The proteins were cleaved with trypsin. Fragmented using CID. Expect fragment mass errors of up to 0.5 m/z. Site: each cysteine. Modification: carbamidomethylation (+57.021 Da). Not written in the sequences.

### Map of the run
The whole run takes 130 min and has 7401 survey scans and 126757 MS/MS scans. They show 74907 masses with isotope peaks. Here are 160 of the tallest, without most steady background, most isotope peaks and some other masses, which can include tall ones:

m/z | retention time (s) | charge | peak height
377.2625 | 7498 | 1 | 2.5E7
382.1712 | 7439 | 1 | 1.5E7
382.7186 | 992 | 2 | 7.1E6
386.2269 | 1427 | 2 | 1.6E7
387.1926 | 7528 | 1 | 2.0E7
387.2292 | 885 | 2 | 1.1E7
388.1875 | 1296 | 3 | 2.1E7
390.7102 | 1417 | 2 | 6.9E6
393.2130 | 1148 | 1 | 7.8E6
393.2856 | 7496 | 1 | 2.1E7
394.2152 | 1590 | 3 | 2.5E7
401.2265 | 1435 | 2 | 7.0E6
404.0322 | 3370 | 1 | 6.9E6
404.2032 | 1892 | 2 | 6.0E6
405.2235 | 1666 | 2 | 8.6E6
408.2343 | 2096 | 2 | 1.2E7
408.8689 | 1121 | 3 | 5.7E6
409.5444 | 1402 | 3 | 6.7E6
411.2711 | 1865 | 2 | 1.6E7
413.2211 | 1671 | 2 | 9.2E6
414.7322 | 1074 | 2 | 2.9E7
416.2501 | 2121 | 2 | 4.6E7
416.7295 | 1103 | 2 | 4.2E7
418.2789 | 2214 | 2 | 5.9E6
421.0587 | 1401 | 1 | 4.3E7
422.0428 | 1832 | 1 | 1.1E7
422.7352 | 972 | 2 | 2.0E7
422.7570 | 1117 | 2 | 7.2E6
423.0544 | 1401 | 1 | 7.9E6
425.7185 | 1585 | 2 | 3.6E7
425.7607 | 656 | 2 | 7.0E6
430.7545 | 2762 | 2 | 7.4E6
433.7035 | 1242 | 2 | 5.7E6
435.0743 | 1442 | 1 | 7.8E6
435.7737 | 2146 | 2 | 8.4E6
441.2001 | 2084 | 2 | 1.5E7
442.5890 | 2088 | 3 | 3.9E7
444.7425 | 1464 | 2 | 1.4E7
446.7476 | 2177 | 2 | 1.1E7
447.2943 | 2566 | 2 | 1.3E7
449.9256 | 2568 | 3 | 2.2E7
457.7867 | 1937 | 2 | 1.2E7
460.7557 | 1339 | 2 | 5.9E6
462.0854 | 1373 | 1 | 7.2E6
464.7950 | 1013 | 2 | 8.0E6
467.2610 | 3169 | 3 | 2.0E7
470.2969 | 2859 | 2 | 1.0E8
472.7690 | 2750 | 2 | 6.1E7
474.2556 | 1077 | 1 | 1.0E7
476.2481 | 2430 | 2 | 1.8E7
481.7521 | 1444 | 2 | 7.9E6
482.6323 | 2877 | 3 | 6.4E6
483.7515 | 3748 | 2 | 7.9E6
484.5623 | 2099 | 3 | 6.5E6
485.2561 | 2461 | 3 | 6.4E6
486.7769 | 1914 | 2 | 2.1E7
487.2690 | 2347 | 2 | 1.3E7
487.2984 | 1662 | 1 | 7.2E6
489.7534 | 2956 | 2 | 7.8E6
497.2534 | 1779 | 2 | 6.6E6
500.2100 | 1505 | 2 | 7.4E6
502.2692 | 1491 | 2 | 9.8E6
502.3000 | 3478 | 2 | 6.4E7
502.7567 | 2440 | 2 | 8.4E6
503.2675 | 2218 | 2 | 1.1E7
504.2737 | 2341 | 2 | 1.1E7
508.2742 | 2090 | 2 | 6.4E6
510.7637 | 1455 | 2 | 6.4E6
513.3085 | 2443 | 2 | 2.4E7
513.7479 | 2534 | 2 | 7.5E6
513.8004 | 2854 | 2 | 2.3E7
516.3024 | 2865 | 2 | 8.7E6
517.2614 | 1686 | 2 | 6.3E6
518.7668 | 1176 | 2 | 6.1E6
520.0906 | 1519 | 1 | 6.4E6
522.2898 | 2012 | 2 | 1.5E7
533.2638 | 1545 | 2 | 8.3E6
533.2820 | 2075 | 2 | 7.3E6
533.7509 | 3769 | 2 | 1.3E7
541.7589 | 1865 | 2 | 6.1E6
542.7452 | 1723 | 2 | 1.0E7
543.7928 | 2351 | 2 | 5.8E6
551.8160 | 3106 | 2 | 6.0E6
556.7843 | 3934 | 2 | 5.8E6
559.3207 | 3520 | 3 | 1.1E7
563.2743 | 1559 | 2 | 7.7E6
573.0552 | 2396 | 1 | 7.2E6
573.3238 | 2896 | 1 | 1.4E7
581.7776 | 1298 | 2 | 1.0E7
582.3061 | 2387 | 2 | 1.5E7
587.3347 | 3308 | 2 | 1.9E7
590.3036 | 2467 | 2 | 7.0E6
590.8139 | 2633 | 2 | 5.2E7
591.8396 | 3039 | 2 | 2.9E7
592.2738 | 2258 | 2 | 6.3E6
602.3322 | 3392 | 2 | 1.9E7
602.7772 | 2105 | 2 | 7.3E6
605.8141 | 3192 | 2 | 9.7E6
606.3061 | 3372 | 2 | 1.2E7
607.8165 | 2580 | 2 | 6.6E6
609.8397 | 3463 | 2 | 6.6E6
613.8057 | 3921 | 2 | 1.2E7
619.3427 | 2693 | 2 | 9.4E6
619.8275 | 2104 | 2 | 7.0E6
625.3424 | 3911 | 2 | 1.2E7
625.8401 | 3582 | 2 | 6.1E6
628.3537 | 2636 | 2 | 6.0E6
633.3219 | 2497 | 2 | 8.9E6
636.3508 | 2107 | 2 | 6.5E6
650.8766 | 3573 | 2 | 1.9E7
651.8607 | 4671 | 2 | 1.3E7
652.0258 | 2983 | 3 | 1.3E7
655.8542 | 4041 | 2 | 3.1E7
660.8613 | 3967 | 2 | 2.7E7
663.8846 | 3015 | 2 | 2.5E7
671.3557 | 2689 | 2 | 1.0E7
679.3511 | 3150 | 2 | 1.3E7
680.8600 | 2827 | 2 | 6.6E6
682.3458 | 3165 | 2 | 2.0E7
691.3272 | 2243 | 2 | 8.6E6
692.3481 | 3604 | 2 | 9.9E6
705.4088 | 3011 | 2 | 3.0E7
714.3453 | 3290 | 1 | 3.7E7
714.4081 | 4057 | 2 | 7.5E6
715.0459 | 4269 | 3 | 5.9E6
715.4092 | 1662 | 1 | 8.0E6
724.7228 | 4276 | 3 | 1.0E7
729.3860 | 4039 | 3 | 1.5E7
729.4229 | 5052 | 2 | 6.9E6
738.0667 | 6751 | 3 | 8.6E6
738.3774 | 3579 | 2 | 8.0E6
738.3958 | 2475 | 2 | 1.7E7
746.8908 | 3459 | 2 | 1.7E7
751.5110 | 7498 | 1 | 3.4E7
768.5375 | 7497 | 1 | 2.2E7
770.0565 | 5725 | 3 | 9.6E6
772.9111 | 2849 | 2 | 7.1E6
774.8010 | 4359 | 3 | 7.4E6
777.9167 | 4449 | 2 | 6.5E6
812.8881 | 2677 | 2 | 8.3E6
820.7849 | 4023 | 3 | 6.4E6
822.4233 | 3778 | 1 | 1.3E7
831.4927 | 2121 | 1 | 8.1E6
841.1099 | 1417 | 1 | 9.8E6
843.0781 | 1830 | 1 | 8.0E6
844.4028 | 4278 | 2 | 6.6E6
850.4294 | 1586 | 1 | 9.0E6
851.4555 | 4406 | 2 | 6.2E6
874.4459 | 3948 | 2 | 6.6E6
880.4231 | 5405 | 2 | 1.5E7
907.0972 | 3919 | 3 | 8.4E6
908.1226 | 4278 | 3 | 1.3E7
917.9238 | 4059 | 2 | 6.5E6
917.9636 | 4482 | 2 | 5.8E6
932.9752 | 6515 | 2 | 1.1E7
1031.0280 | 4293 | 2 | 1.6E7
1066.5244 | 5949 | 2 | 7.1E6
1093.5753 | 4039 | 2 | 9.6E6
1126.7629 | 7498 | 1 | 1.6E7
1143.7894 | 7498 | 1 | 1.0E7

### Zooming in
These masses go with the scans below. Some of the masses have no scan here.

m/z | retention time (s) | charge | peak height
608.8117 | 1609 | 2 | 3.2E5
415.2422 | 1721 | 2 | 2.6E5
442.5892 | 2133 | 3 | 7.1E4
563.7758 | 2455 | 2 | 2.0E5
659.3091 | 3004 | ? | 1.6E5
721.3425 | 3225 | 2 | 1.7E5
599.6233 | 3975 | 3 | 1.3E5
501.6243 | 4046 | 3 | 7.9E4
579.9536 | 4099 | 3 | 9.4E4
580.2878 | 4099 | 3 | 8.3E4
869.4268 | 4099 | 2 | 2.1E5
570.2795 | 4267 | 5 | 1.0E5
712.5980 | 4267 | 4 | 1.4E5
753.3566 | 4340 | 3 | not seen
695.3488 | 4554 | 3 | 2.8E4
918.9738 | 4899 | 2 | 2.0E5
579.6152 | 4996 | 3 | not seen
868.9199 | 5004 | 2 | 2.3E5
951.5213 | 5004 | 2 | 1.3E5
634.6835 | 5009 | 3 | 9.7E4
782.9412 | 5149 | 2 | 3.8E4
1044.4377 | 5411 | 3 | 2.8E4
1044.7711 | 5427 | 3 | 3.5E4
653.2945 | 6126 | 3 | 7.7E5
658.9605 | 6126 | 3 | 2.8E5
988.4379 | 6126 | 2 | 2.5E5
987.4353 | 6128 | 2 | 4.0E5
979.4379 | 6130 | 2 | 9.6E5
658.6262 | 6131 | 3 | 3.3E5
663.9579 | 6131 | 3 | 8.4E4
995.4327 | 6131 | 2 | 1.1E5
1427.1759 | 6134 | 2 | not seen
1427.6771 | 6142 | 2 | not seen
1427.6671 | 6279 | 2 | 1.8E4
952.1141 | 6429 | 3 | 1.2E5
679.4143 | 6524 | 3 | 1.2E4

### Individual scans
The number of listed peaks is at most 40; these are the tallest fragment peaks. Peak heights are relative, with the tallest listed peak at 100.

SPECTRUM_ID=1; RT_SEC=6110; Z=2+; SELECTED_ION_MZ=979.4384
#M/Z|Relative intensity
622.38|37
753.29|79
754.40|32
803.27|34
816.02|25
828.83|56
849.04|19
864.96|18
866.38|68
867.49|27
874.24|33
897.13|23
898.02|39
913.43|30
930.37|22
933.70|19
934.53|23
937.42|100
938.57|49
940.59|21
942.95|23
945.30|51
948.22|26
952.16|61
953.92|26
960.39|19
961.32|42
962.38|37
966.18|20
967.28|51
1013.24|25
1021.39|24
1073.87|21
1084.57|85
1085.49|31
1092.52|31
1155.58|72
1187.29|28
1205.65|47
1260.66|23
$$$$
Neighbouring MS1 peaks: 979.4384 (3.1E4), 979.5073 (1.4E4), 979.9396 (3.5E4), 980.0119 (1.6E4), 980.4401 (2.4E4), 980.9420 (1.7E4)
Sequences that fit:
- ADCLDDLAFAIMQEMSK (90%)
Explained peaks:
* 622.38 = y5
* 753.29 = y6
* 866.38 = y7
* 937.42 = y8
* 1084.57 = y9
* 1155.58 = y10
* 803.27 = b7
* 874.24 = b8
* 1021.39 = b9
* 1092.52 = b10
* 1205.65 = b11
* 754.40 = y6 M+1
* 867.49 = y7 M+1
* 938.57 = y8 M+1
* 1085.49 = y9 M+1

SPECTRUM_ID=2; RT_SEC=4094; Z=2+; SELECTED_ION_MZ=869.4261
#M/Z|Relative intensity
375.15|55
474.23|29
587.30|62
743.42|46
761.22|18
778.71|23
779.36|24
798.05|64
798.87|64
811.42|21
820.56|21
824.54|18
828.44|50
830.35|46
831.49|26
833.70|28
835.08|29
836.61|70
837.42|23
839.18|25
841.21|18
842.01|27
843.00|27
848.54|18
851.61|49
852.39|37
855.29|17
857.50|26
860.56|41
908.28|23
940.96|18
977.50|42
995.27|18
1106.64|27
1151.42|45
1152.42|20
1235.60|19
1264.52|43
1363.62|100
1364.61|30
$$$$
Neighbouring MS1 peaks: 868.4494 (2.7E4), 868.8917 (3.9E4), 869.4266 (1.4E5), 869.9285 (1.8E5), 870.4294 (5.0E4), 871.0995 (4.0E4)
Sequences that fit:
- AAEACEEFSGVLVSLR (99%)
Explained peaks:
* 375.15 = y3
* 474.23 = y4
* 587.30 = y5
* 743.42 = y7
* 830.35 = y8
* 977.50 = y9
* 1106.64 = y10
* 1235.60 = y11
* 761.22 = b7
* 908.28 = b8
* 995.27 = b9
* 1151.42 = b11
* 1264.52 = b12
* 1363.62 = b13
* 860.56 = p-H2O(2+)
* 831.49 = y8 M+1
* 1152.42 = b11 M+1
* 1364.61 = b13 M+1

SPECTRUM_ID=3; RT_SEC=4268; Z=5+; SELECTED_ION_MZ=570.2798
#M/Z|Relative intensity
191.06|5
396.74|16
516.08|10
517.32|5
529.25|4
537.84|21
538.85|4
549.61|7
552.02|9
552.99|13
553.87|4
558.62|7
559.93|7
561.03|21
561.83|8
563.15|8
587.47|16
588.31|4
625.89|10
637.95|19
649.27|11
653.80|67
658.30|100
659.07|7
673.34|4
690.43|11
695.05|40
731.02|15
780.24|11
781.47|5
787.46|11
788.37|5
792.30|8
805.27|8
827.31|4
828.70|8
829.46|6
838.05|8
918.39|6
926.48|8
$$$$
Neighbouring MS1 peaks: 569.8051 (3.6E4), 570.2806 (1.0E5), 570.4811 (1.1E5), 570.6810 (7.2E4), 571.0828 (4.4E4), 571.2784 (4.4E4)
Sequences that fit:
- AFEYFDKDHSGYITVDELEEALKK (90%)
Explained peaks:
* 537.84 = y9(2+)
* 587.47 = y10(2+)
* 637.95 = y11(2+)
* 658.30 = b5
* 649.27 = b11(2+)
* 787.46 = b13(2+)
* 838.05 = b14(2+)
* 191.06 = a2
* 731.02 = b12(2+) or y19(3+)

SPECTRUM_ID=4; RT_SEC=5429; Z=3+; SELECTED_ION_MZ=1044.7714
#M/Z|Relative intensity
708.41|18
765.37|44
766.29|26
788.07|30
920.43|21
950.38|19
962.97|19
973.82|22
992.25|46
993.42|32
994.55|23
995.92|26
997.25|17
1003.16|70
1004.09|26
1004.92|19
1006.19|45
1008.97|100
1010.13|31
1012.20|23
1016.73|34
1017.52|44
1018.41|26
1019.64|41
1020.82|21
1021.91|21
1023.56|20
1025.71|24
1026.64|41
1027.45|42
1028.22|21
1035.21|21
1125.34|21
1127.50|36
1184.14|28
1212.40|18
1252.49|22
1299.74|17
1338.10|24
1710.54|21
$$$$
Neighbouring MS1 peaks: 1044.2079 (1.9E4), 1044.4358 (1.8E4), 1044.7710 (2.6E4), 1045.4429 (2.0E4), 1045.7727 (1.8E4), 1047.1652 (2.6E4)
Sequences that fit:
- DGGGNDGDGGGEDDYEEAEFGPLLGFSEVAR at M+1 (60%)
- something else (40%)
Explained peaks:
* 708.41 = y6
* 765.37 = y7
* 1710.54 = b18
* 920.43 = b19(2+)
* 1127.50 = b23(2+)
* 1184.14 = b24(2+)
* 1212.40 = b25(2+)
* 1299.74 = y25-H2O(2+)
* 766.29 = y7 M+1

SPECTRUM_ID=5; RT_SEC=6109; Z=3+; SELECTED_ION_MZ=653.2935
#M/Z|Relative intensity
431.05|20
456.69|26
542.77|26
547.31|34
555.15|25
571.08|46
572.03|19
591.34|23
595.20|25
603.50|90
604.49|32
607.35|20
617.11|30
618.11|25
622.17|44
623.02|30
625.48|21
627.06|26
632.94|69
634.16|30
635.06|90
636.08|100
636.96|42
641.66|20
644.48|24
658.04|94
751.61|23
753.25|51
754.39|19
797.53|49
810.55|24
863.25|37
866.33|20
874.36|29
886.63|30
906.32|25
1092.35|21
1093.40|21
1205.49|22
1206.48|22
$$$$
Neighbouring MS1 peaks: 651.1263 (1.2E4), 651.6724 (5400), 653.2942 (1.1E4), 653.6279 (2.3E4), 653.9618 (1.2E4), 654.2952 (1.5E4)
The same neutral mass as scan 1, in a different charge state and at about the same time. The peaks in common include that scan's b8, b10, b11, y5, y6 and y7.
Sequences that fit:
- ADCLDDLAFAIMQEMSK (90%)
Explained peaks:
* 622.17 = y5
* 753.25 = y6
* 866.33 = y7
* 542.77 = y9(2+)
* 635.06 = y11(2+)
* 886.63 = y15(2+)
* 874.36 = b8
* 1092.35 = b10
* 1205.49 = b11
* 603.50 = b11(2+)
* 797.53 = b14(2+)
* 863.25 = b15(2+)
* 906.32 = b16(2+)
* 754.39 = y6 M+1

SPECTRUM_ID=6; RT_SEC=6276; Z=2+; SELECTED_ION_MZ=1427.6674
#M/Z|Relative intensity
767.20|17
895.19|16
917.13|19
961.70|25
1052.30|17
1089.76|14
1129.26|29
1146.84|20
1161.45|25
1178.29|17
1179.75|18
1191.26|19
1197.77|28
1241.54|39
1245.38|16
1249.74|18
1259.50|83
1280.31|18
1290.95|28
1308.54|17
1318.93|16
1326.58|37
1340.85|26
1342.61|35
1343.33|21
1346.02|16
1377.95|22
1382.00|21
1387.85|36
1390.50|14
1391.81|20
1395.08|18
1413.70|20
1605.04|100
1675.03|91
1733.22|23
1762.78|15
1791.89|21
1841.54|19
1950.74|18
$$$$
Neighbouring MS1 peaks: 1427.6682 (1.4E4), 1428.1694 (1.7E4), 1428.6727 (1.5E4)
Sequences that fit:
- ATN[Deamidated]GDTFLGGEDFDATLLNYLVSEYK (45%)
- something else (55%)
Explained peaks:
* 1241.54 = y10
* 1342.61 = y11
* 1413.70 = y12
* 1326.58 = b13
* 1161.45 = b12-H2O
* 1308.54 = b13-H2O

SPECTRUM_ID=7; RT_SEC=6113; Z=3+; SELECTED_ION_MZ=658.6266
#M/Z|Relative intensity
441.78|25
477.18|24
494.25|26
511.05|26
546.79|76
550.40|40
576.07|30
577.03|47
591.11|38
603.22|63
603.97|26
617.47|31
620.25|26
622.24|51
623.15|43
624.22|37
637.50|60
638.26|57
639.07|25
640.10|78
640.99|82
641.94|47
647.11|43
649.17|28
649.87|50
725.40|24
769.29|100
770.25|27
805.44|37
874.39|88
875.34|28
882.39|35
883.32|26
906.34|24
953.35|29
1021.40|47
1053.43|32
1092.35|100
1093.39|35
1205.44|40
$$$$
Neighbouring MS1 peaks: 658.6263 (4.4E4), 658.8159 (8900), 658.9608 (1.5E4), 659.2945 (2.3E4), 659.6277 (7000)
Compared with scan 1, this peptide measures about 16.00 Da heavier. Recurring here: that scan's b8, b9, b10, b11 and y5. Shifted by that mass: scan 1's y6 to 769.29, y7 to 882.39, y8 to 953.35.
Sequences that fit:
- ADCLDDLAFAIM[Oxidation]QEMSK (85%)
- something else (15%)
Explained peaks:
* 494.25 = y4
* 622.24 = y5
* 769.29 = y6
* 882.39 = y7
* 441.78 = y7(2+)
* 953.35 = y8
* 874.39 = b8
* 1021.40 = b9
* 511.05 = b9(2+)
* 1092.35 = b10
* 546.79 = b10(2+)
* 1205.44 = b11
* 603.22 = b11(2+)
* 805.44 = b14(2+)
* 477.18 = y8(2+) or y4-NH3
* 770.25 = y6 M+1
* 875.34 = b8 M+1
* 1093.39 = b10 M+1

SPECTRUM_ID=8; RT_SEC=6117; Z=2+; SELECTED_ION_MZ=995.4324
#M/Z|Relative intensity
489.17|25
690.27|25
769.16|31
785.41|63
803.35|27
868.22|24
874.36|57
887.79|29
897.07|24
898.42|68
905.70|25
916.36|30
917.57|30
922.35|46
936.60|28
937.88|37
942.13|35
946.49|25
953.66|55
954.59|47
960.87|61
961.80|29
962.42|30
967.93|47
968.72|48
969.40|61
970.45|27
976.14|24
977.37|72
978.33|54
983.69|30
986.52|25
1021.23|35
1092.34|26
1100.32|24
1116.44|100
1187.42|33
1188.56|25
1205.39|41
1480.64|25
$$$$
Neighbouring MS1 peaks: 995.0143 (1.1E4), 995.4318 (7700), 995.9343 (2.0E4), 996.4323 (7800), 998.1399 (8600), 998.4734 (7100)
Relative to scan 7, this peptide measures about 15.99 Da heavier. The peaks in common include that scan's b8, b9, b10 and b11. Shifted by that mass: that scan's y6 to 785.41, y7 to 898.42, y8 to 969.40.
Sequences that fit:
- ADCLDDLAFAIM[Oxidation]QEM[Oxidation]SK (90%)
Explained peaks:
* 785.41 = y6
* 898.42 = y7
* 969.40 = y8
* 1116.44 = y9
* 1187.42 = y10
* 690.27 = b6
* 803.35 = b7
* 874.36 = b8
* 1021.23 = b9
* 1092.34 = b10
* 1205.39 = b11
* 1480.64 = b13
* 986.52 = p-H2O(2+)
* 970.45 = y8 M+1
* 1188.56 = y10 M+1

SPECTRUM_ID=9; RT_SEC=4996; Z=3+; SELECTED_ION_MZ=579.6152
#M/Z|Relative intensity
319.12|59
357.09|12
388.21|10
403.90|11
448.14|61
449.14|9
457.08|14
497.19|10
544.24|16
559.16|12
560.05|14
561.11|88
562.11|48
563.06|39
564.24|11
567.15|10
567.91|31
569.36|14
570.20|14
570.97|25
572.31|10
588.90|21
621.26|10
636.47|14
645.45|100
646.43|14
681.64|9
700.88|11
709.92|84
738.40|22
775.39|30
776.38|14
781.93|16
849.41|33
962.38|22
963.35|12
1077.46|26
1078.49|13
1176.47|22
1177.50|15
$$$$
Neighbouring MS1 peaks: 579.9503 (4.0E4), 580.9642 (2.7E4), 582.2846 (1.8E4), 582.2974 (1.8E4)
Sequences that fit:
- FDATADDLIDVIEGSR (90%)
Explained peaks:
* 319.12 = y3
* 448.14 = y4
* 561.11 = y5
* 775.39 = y7
* 388.21 = y7(2+)
* 559.16 = y10(2+)
* 621.26 = b6
* 849.41 = b8
* 962.38 = b9
* 1077.46 = b10
* 1176.47 = b11
* 588.90 = b11(2+)
* 645.45 = b12(2+)
* 709.92 = b13(2+)
* 781.93 = b15(2+)
* 544.24 = y5-NH3
* 636.47 = b12-H2O(2+)
* 700.88 = b13-H2O(2+)
* 449.14 = y4 M+1
* 776.38 = y7 M+1
* 963.35 = b9 M+1
* 1078.49 = b10 M+1
* 1177.50 = b11 M+1

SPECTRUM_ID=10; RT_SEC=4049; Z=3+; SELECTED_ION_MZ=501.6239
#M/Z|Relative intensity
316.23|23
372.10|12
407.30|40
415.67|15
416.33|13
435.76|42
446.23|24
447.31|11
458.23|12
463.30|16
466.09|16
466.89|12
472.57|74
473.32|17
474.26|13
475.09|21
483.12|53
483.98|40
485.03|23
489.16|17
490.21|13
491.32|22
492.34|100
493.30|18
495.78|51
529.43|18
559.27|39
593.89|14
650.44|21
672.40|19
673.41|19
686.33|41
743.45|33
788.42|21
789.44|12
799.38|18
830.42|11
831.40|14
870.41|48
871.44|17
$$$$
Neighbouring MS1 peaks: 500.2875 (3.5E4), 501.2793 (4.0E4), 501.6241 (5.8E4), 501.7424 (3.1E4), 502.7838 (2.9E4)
Sequences that fit:
- HVEPPLSALLELGK (99%)
Explained peaks:
* 446.23 = y4
* 559.27 = y5
* 672.40 = y6
* 743.45 = y7
* 830.42 = y8
* 415.67 = y8(2+)
* 831.40 = b8
* 416.33 = b8(2+)
* 529.43 = b10(2+)
* 593.89 = b11(2+)
* 650.44 = b12(2+)
* 463.30 = b4 or y9-H2O(2+)
* 472.57 = y9(2+) or b9(2+)
* 495.78 = p-H2O(3+)

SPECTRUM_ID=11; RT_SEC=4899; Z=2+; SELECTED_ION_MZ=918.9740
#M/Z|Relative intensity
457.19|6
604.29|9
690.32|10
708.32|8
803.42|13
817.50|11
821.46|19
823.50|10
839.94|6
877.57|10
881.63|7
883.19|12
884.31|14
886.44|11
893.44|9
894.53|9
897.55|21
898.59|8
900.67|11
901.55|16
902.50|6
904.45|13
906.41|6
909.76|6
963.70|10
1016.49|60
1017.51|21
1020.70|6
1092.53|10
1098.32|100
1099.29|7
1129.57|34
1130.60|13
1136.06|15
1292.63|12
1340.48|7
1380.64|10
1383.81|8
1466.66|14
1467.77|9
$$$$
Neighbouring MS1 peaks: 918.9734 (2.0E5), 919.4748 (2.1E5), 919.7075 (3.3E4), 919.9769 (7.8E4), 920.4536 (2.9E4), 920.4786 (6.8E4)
Sequences that fit:
- SALVSSYITPVDFFYK (99%)
Explained peaks:
* 457.19 = y3
* 604.29 = y4
* 1016.49 = y8
* 1129.57 = y9
* 1292.63 = y10
* 1466.66 = y12
* 839.94 = y14(2+)
* 708.32 = b7
* 821.46 = b8
* 1380.64 = b13
* 690.32 = b7-H2O
* 803.42 = b8-H2O
* 904.45 = b9-H2O
* 909.76 = p-H2O(2+)
* 1017.51 = y8 M+1
* 1130.60 = y9 M+1
* 1467.77 = y12 M+1

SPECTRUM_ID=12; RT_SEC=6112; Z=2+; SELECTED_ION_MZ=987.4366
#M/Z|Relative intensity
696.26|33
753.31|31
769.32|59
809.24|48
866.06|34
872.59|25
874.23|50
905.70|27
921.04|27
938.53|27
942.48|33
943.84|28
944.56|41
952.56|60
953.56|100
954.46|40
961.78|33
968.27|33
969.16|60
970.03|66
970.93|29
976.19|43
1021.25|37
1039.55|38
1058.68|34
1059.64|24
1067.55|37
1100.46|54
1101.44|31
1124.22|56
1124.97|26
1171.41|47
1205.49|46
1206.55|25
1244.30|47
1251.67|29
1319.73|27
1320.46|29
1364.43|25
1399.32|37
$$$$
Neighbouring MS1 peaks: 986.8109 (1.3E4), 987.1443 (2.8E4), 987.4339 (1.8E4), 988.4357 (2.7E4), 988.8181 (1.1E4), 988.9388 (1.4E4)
The same neutral mass as scan 7, at another charge and at about the same time. A modification may sit on another residue here, which would move the fragments between the two sites. Recurring here: scan 7's b8, b9, b11, y6 and y8.
Sequences that fit:
- ADCLDDLAFAIMQEM[Oxidation]SK (55%)
- ADCLDDLAFAIM[Oxidation]QEMSK (35%)
Explained peaks (best match):
* 769.32 = y6
* 953.56 = y8
* 1100.46 = y9
* 1171.41 = y10
* 1399.32 = y12
* 874.23 = b8
* 1021.25 = b9
* 1205.49 = b11
* 954.46 = y8 M+1
* 1101.44 = y9 M+1
* 1206.55 = b11 M+1

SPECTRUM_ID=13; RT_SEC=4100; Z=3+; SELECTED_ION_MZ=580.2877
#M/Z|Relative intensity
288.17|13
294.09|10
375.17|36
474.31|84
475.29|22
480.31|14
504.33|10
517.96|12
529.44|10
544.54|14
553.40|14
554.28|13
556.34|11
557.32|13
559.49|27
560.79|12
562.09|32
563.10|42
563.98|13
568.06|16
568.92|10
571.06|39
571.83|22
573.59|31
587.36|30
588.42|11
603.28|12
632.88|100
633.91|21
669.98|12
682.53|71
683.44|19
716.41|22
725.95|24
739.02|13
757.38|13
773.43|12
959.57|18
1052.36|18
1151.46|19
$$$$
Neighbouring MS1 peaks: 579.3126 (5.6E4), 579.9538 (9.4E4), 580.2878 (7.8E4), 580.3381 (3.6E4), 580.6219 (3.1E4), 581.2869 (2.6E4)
Sequences that fit:
- AAEACEEFSGVLVSLR at M+1 (90%)
Explained peaks:
* 288.17 = y2
* 375.17 = y3
* 474.31 = y4
* 587.36 = y5
* 294.09 = y5(2+)
* 1052.36 = b10
* 1151.46 = b11
* 632.88 = b12(2+)
* 682.53 = b13(2+)
* 725.95 = b14(2+)
* 959.57 = y9-H2O
* 480.31 = y9-H2O(2+)
* 773.43 = b15-H2O(2+)
* 475.29 = y4 M+1
* 588.42 = y5 M+1

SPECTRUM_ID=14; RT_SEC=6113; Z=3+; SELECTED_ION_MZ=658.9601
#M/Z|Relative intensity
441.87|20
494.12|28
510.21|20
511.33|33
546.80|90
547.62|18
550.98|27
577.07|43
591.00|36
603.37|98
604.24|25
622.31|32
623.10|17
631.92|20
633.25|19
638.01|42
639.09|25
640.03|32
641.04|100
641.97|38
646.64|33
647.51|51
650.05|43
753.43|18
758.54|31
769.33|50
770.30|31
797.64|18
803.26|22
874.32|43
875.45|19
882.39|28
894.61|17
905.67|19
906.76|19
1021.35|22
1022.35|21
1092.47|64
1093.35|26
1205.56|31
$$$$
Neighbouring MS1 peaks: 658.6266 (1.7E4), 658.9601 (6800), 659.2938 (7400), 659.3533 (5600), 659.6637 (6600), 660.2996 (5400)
Sequences that fit:
- ADCLDDLAFAIM[Oxidation]QEMSK at M+1 (60%)
- ADCLDDLAFAIMQEM[Oxidation]SK at M+1 (35%)
Explained peaks (best match):
* 494.12 = y4
* 622.31 = y5
* 769.33 = y6
* 882.39 = y7
* 441.87 = y7(2+)
* 550.98 = y9(2+)
* 894.61 = y15(2+)
* 803.26 = b7
* 874.32 = b8
* 1021.35 = b9
* 511.33 = b9(2+)
* 1092.47 = b10
* 546.80 = b10(2+)
* 1205.56 = b11
* 603.37 = b11(2+)
* 905.67 = b16-H2O(2+)
* 770.30 = y6 M+1
* 875.45 = b8 M+1
* 1093.35 = b10 M+1

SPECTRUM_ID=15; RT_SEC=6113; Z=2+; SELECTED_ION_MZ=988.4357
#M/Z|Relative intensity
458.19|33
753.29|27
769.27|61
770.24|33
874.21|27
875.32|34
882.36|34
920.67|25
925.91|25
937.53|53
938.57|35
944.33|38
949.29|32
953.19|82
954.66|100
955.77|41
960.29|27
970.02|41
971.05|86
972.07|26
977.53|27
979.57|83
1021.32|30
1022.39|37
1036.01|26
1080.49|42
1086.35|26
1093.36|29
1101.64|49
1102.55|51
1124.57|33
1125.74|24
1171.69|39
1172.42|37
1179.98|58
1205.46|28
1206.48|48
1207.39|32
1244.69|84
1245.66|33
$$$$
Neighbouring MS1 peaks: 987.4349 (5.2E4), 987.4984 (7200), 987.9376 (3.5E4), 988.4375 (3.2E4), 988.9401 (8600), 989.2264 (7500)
Sequences that fit:
- ADCLDDLAFAIM[Oxidation]QEMSK at M+2 (30%)
- ADCLDDLAFAIMQEM[Oxidation]SK at M+2 (15%)
- something else (55%)
Explained peaks (best match):
* 769.27 = y6
* 882.36 = y7
* 953.19 = y8
* 1171.69 = y10
* 874.21 = b8
* 1021.32 = b9
* 1205.46 = b11
* 770.24 = y6 M+1

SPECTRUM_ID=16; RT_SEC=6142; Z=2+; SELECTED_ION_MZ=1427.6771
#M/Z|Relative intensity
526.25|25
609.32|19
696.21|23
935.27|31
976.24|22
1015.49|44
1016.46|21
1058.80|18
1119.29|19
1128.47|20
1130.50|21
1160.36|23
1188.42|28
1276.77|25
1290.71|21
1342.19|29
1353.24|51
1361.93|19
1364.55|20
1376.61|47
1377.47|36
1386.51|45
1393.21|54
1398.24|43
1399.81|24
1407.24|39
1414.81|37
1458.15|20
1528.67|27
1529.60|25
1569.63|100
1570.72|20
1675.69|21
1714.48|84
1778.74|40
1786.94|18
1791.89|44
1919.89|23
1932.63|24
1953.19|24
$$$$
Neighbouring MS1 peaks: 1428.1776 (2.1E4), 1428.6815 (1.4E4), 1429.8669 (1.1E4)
Sequences that fit:
- ATNGDTFLGGEDFDATLLNYLVSEYK at M+1 (90%)
Explained peaks:
* 526.25 = y4
* 1015.49 = y8
* 1128.47 = y9
* 1528.67 = y13
* 1675.69 = y14
* 1919.89 = y16
* 1160.36 = b12-H2O
* 1016.46 = y8 M+1
* 1529.60 = y13 M+1

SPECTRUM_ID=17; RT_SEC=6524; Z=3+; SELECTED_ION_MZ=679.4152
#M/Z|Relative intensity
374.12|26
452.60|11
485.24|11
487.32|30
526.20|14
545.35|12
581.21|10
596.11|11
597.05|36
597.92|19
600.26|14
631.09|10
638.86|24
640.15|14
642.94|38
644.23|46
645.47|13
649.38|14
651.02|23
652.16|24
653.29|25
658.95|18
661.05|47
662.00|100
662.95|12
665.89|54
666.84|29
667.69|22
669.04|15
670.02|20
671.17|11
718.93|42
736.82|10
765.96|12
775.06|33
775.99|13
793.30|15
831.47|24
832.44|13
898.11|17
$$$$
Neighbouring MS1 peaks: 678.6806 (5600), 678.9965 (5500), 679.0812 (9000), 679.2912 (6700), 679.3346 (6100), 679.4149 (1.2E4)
Sequences that fit:
- VAAAAAAGAAATAAIAVLLLNLK at M+1 (60%)
- something else (40%)
Explained peaks:
* 374.12 = y3
* 487.32 = y4
* 600.26 = y5
* 526.20 = b7
* 662.00 = b17(2+)
* 775.06 = b19(2+)
* 831.47 = b20(2+)

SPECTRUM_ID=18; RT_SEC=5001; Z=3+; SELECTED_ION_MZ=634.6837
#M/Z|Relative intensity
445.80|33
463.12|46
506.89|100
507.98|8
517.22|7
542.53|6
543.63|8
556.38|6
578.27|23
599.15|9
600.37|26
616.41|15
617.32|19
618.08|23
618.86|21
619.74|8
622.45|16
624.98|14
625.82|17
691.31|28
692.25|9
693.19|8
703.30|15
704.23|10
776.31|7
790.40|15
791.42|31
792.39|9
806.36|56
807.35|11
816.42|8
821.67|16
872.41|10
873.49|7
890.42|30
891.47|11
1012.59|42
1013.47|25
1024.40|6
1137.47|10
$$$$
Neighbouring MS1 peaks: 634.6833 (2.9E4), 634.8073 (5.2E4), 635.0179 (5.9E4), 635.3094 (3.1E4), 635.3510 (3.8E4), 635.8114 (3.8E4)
Sequences that fit:
- IFSTENVVPVLWEQLK (99%)
Explained peaks:
* 517.22 = y4
* 703.30 = y5
* 816.42 = y6
* 1012.59 = y8
* 506.89 = y8(2+)
* 556.38 = y9(2+)
* 821.67 = y14(2+)
* 578.27 = b5
* 791.42 = b7
* 890.42 = b8
* 445.80 = b8(2+)
* 543.63 = b10(2+)
* 600.37 = b11(2+)
* 872.41 = b8-H2O
* 792.39 = b7 M+1
* 873.49 = b8-H2O M+1
* 891.47 = b8 M+1
* 1013.47 = y8 M+1

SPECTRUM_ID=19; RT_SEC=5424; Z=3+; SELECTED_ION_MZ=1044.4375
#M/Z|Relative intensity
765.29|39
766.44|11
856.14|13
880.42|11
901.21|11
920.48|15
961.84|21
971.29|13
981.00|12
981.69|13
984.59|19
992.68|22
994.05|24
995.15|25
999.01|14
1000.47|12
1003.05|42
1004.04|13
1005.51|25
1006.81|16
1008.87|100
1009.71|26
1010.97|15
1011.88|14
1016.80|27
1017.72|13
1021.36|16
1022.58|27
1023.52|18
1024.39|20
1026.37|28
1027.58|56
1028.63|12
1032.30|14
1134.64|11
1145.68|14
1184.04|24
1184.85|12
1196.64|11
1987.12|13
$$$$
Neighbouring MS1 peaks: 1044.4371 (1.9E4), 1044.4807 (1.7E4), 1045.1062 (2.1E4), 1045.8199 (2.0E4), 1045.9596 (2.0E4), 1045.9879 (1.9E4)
Sequences that fit:
- DGGGNDGDGGGEDDYEEAEFGPLLGFSEVAR (60%)
- something else (40%)
Explained peaks:
* 765.29 = y7
* 1145.68 = y11
* 856.14 = b18(2+)
* 920.48 = b19(2+)
* 994.05 = b20(2+)
* 1022.58 = b21(2+)
* 1184.04 = b24(2+)
* 971.29 = b12-NH3
* 766.44 = y7 M+1

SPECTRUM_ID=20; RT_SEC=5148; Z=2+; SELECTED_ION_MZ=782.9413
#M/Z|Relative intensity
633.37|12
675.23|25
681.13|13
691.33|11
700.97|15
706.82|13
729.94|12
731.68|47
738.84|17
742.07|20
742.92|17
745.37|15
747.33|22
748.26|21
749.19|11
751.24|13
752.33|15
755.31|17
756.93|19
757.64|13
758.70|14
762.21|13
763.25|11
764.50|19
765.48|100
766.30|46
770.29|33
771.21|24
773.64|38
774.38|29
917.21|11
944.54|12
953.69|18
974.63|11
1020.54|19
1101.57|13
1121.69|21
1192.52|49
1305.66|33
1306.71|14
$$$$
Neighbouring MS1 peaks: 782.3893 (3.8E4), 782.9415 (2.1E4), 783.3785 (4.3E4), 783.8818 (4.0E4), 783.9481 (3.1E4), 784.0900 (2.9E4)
Sequences that fit:
- CVLAFNSLLTVLSK (90%)
Explained peaks:
* 974.63 = y9
* 1121.69 = y10
* 1192.52 = y11
* 1305.66 = y12
* 1101.57 = b10-H2O
* 1306.71 = y12 M+1

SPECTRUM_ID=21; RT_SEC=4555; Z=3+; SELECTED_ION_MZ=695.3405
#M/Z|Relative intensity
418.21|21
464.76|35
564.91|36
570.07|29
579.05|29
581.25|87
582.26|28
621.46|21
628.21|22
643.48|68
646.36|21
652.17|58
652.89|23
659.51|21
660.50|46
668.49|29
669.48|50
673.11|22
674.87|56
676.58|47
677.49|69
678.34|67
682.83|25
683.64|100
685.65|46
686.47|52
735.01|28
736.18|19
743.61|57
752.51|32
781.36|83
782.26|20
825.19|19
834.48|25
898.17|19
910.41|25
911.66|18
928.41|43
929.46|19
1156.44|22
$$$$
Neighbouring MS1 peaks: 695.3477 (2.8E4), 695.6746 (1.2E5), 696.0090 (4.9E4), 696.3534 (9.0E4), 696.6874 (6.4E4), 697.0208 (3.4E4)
Sequences that fit:
- TYDLLHADNLFSIYQDR (99%)
Explained peaks:
* 418.21 = y3
* 581.25 = y4
* 781.36 = y6
* 928.41 = y7
* 1156.44 = b10
* 579.05 = b10(2+)
* 652.17 = b11(2+)
* 752.51 = b13(2+)
* 898.17 = b15(2+)
* 643.48 = b11-H2O(2+)
* 910.41 = y15(2+) or y7-H2O
* 582.26 = y4 M+1
* 782.26 = y6 M+1

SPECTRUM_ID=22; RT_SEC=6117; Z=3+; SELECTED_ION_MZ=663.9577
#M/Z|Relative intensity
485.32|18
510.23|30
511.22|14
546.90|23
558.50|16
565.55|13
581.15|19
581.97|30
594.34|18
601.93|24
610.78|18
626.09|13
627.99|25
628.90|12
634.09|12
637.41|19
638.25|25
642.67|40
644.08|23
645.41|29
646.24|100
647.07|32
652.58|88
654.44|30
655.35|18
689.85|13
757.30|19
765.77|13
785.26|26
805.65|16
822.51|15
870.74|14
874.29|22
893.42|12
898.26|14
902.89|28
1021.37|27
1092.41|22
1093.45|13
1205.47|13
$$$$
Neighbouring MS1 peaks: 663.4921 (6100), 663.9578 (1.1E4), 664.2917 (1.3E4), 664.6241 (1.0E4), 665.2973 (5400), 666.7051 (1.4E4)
The same neutral mass as scan 8, in a different charge state and at about the same time. Shared peaks include scan 8's b8, b9, b10, b11, y6 and y7.
Sequences that fit:
- ADCLDDLAFAIM[Oxidation]QEM[Oxidation]SK (99%)
Explained peaks:
* 510.23 = y4
* 638.25 = y5
* 785.26 = y6
* 898.26 = y7
* 485.32 = y8(2+)
* 765.77 = y13(2+)
* 822.51 = y14(2+)
* 902.89 = y15(2+)
* 874.29 = b8
* 1021.37 = b9
* 1092.41 = b10
* 546.90 = b10(2+)
* 1205.47 = b11
* 805.65 = b14(2+)
* 594.34 = y10(2+) or b11-H2O(2+)
* 1093.45 = b10 M+1

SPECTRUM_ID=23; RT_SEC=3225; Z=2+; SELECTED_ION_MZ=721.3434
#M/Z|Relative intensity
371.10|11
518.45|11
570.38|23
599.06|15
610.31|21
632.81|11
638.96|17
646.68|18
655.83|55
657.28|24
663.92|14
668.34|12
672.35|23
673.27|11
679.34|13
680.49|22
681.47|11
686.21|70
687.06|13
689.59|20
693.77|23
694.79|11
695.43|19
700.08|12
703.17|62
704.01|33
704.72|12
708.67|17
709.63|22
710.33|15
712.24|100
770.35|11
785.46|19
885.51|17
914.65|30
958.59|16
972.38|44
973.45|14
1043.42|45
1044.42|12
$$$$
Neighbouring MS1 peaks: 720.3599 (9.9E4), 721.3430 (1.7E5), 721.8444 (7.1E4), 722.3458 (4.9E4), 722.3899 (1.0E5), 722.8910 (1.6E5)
Sequences that fit:
- LDAVASDLSGHDEL (99%)
Explained peaks:
* 570.38 = y5
* 657.28 = y6
* 770.35 = y7
* 885.51 = y8
* 972.38 = y9
* 1043.42 = y10
* 672.35 = b7
* 785.46 = b8
* 655.83 = b13(2+) or y13-H2O(2+)
* 712.24 = p-H2O(2+)
* 673.27 = b7 M+1
* 973.45 = y9 M+1
* 1044.42 = y10 M+1

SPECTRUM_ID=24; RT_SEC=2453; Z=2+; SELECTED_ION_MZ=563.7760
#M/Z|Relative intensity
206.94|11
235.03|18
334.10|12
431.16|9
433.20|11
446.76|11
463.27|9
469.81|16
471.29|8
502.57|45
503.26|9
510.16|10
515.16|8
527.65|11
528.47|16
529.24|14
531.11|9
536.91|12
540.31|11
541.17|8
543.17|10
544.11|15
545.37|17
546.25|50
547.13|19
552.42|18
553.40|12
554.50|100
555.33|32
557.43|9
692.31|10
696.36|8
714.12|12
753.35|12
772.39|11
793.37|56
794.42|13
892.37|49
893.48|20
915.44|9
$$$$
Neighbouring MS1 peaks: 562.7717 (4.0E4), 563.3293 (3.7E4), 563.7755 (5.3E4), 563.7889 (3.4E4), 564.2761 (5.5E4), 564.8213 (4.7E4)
Sequences that fit:
- AYVTEGMLDK (75%)
- something else (25%)
Explained peaks:
* 692.31 = y6
* 793.37 = y7
* 892.37 = y8
* 446.76 = y8(2+)
* 528.47 = y9(2+)
* 235.03 = b2
* 334.10 = b3
* 206.94 = a2
* 546.25 = b5-H2O or y5-NH3
* 554.50 = p-H2O(2+)
* 794.42 = y7 M+1
* 893.48 = y8 M+1

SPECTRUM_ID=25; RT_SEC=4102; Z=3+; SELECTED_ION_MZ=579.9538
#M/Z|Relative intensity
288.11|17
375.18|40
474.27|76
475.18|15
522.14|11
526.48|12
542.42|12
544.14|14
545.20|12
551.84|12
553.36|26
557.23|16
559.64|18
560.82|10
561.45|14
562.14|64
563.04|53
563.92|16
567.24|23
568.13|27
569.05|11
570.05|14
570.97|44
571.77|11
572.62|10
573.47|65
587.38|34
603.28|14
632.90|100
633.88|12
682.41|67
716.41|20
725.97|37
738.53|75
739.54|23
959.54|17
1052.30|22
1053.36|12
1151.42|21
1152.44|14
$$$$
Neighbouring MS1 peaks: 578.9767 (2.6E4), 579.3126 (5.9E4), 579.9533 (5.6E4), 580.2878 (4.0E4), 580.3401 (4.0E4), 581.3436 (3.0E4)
The same neutral mass as scan 2, in a different charge state and at about the same time. Recurring here: that scan's b11, y3, y4 and y5.
Sequences that fit:
- AAEACEEFSGVLVSLR (90%)
Explained peaks:
* 288.11 = y2
* 375.18 = y3
* 474.27 = y4
* 587.38 = y5
* 1052.30 = b10
* 1151.42 = b11
* 632.90 = b12(2+)
* 682.41 = b13(2+)
* 725.97 = b14(2+)
* 959.54 = y9-H2O
* 567.24 = b11-H2O(2+)
* 1053.36 = b10 M+1
* 1152.44 = b11 M+1

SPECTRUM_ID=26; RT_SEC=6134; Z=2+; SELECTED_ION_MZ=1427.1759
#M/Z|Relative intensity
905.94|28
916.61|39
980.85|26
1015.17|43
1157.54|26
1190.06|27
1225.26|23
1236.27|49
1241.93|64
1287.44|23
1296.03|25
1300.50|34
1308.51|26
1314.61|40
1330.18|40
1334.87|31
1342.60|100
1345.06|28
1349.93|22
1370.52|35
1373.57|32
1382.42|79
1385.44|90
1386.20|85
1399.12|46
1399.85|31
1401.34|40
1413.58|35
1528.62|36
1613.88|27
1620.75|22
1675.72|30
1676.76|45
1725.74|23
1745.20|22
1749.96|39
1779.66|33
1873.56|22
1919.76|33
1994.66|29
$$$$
Sequences that fit:
- ATNGDTFLGGEDFDATLLNYLVSEYK (90%)
Explained peaks:
* 1342.60 = y11
* 1413.58 = y12
* 1528.62 = y13
* 1675.72 = y14
* 1919.76 = y16
* 1725.74 = b17
* 1308.51 = b13-NH3

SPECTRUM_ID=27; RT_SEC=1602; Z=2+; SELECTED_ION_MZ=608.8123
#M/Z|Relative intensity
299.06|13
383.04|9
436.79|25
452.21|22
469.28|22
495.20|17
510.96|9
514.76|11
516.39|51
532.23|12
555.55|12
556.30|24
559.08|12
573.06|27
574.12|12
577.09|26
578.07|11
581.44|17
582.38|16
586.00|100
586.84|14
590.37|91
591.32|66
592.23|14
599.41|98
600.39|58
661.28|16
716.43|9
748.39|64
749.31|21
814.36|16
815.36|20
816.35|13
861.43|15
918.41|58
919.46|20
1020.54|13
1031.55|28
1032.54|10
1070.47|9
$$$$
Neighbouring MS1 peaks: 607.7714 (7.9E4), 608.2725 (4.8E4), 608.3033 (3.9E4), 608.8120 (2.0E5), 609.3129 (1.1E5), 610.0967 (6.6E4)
Sequences that fit:
- GQLGLSEEQQK (99%)
Explained peaks:
* 532.23 = y4
* 661.28 = y5
* 748.39 = y6
* 861.43 = y7
* 918.41 = y8
* 1031.55 = y9
* 516.39 = y9(2+)
* 299.06 = b3
* 469.28 = b5
* 556.30 = b6
* 814.36 = b8
* 1070.47 = b10
* 452.21 = b5-NH3
* 599.41 = p-H2O(2+)
* 749.31 = y6 M+1
* 919.46 = y8 M+1
* 1032.54 = y9 M+1

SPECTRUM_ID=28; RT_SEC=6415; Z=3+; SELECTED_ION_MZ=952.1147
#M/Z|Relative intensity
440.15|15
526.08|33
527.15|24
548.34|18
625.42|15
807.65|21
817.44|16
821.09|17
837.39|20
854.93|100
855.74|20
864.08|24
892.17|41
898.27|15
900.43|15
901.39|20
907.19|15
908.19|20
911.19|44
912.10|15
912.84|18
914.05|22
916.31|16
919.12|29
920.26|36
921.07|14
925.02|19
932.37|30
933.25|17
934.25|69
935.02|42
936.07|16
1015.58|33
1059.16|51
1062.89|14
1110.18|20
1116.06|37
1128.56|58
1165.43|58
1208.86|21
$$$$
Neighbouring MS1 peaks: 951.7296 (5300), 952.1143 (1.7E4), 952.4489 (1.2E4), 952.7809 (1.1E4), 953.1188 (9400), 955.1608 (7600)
Sequences that fit:
- ATN[Deamidated]GDTFLGGEDFDATLLNYLVSEYK (70%)
- something else (30%)
Explained peaks:
* 526.08 = y4
* 625.42 = y5
* 901.39 = y7
* 1015.58 = y8
* 1128.56 = y9
* 807.65 = b16(2+)
* 864.08 = b17(2+)
* 920.26 = b18(2+)
* 1059.16 = b20(2+)
* 1165.43 = b22(2+)
* 1208.86 = b23(2+)
* 854.93 = b17-H2O(2+)

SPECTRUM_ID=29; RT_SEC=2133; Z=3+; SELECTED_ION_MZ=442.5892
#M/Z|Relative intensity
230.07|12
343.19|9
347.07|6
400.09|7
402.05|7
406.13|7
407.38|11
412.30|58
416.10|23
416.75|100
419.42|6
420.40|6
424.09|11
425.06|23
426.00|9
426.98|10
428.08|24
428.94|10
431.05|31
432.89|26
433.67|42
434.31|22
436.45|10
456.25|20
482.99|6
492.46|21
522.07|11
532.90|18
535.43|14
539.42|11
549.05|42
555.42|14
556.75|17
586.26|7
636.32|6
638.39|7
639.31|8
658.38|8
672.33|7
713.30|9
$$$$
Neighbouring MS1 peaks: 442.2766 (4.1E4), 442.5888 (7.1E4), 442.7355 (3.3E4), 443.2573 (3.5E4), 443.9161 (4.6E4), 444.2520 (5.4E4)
Sequences that fit: no reliable match

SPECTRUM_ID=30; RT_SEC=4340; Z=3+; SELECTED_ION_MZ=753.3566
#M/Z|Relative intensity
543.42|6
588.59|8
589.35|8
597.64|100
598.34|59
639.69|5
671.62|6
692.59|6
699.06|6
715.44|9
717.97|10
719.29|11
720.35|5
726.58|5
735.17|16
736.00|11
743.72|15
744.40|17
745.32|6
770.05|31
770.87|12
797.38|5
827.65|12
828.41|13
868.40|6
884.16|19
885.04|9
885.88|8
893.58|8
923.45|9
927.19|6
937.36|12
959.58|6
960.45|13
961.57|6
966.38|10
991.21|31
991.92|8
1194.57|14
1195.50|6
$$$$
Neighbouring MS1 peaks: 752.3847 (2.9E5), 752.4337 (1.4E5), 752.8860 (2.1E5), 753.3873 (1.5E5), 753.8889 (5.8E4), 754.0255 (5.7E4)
Sequences that fit:
- FEDVLDPGCHCVPWIIGSR at M+1 (85%)
- something else (15%)
Explained peaks:
* 828.41 = y7
* 770.05 = y13(2+)
* 827.65 = y14(2+)
* 884.16 = y15(2+)
* 991.21 = y17(2+)
* 719.29 = b6
* 715.44 = b12(2+)
* 720.35 = b6 M+1

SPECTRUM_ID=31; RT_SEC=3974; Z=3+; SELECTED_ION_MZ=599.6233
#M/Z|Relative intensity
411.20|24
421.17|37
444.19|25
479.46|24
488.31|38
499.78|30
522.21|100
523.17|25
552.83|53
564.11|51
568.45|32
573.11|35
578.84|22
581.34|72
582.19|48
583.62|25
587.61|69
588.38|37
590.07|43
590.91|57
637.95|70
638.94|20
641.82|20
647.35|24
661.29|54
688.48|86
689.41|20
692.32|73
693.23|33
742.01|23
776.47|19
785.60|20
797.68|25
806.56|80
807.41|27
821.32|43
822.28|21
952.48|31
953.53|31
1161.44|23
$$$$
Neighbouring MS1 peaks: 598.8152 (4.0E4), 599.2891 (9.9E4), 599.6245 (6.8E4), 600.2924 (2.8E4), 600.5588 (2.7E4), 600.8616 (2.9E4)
Sequences that fit:
- ALEEAFNSLEGITCNK at M+1 (99%)
Explained peaks:
* 421.17 = y3
* 522.21 = y4
* 692.32 = y6
* 821.32 = y7
* 411.20 = y7(2+)
* 568.45 = y10(2+)
* 641.82 = y11(2+)
* 742.01 = y13(2+)
* 806.56 = y14(2+)
* 661.29 = b6
* 488.31 = b9(2+)
* 552.83 = b10(2+)
* 1161.44 = b11
* 581.34 = b11(2+)
* 637.95 = b12(2+)
* 688.48 = b13(2+)
* 479.46 = b9-H2O(2+)
* 523.17 = y4 M+1
* 693.23 = y6 M+1
* 822.28 = y7 M+1

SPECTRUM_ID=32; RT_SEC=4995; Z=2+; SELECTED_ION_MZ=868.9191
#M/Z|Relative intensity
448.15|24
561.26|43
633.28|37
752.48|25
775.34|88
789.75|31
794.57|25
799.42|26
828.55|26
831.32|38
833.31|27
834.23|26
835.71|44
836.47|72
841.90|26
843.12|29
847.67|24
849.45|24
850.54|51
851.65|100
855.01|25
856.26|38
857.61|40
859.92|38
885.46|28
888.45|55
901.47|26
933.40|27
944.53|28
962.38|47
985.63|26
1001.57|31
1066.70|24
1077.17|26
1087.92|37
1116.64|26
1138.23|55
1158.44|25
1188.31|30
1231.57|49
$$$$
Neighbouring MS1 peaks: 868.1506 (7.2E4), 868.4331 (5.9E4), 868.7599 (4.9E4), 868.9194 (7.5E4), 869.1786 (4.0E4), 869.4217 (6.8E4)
The same neutral mass as scan 9, at another charge and at about the same time. The peaks in common include scan 9's b8, b9, y4, y5 and y7.
Sequences that fit:
- FDATADDLIDVIEGSR (99%)
Explained peaks:
* 448.15 = y4
* 561.26 = y5
* 775.34 = y7
* 888.45 = y8
* 1001.57 = y9
* 1116.64 = y10
* 1231.57 = y11
* 849.45 = b8
* 962.38 = b9
* 831.32 = b8-H2O
* 1158.44 = b11-H2O
* 859.92 = p-H2O(2+)

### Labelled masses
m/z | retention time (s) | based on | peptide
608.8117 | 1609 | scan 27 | GQLGLSEEQQK
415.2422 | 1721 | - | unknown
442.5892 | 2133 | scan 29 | unknown
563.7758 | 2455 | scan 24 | AYVTEGMLDK (uncertain)
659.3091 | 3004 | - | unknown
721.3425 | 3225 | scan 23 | LDAVASDLSGHDEL
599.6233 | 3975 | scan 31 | ALEEAFNSLEGITCNK at M+1
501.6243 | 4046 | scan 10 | HVEPPLSALLELGK
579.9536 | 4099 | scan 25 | AAEACEEFSGVLVSLR
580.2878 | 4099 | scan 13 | AAEACEEFSGVLVSLR at M+1
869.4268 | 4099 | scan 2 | AAEACEEFSGVLVSLR
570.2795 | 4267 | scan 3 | AFEYFDKDHSGYITVDELEEALKK
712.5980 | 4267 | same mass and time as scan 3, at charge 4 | AFEYFDKDHSGYITVDELEEALKK
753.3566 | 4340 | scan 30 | FEDVLDPGCHCVPWIIGSR at M+1
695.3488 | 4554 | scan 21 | TYDLLHADNLFSIYQDR
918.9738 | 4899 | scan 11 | SALVSSYITPVDFFYK
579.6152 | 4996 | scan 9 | FDATADDLIDVIEGSR
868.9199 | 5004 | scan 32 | FDATADDLIDVIEGSR
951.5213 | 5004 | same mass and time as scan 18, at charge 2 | IFSTENVVPVLWEQLK
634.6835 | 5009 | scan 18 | IFSTENVVPVLWEQLK
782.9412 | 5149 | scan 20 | CVLAFNSLLTVLSK
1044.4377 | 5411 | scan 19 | DGGGNDGDGGGEDDYEEAEFGPLLGFSEVAR (uncertain)
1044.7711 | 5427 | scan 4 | DGGGNDGDGGGEDDYEEAEFGPLLGFSEVAR at M+1 (uncertain)
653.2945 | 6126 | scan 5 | ADCLDDLAFAIMQEMSK
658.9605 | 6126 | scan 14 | ADCLDDLAFAIM[Oxidation]QEMSK at M+1 (site uncertain)
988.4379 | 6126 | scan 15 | ADCLDDLAFAIM[Oxidation]QEMSK at M+2 (only a guess)
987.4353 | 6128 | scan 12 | ADCLDDLAFAIMQEM[Oxidation]SK (site uncertain)
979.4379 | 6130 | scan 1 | ADCLDDLAFAIMQEMSK
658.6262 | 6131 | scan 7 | ADCLDDLAFAIM[Oxidation]QEMSK
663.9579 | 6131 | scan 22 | ADCLDDLAFAIM[Oxidation]QEM[Oxidation]SK
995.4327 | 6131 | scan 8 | ADCLDDLAFAIM[Oxidation]QEM[Oxidation]SK
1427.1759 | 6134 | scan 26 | ATNGDTFLGGEDFDATLLNYLVSEYK
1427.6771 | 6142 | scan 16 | ATNGDTFLGGEDFDATLLNYLVSEYK at M+1
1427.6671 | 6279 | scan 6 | ATN[Deamidated]GDTFLGGEDFDATLLNYLVSEYK (only a guess)
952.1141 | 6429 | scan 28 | ATN[Deamidated]GDTFLGGEDFDATLLNYLVSEYK (uncertain)
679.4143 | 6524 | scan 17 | VAAAAAAGAAATAAIAVLLLNLK at M+1 (uncertain)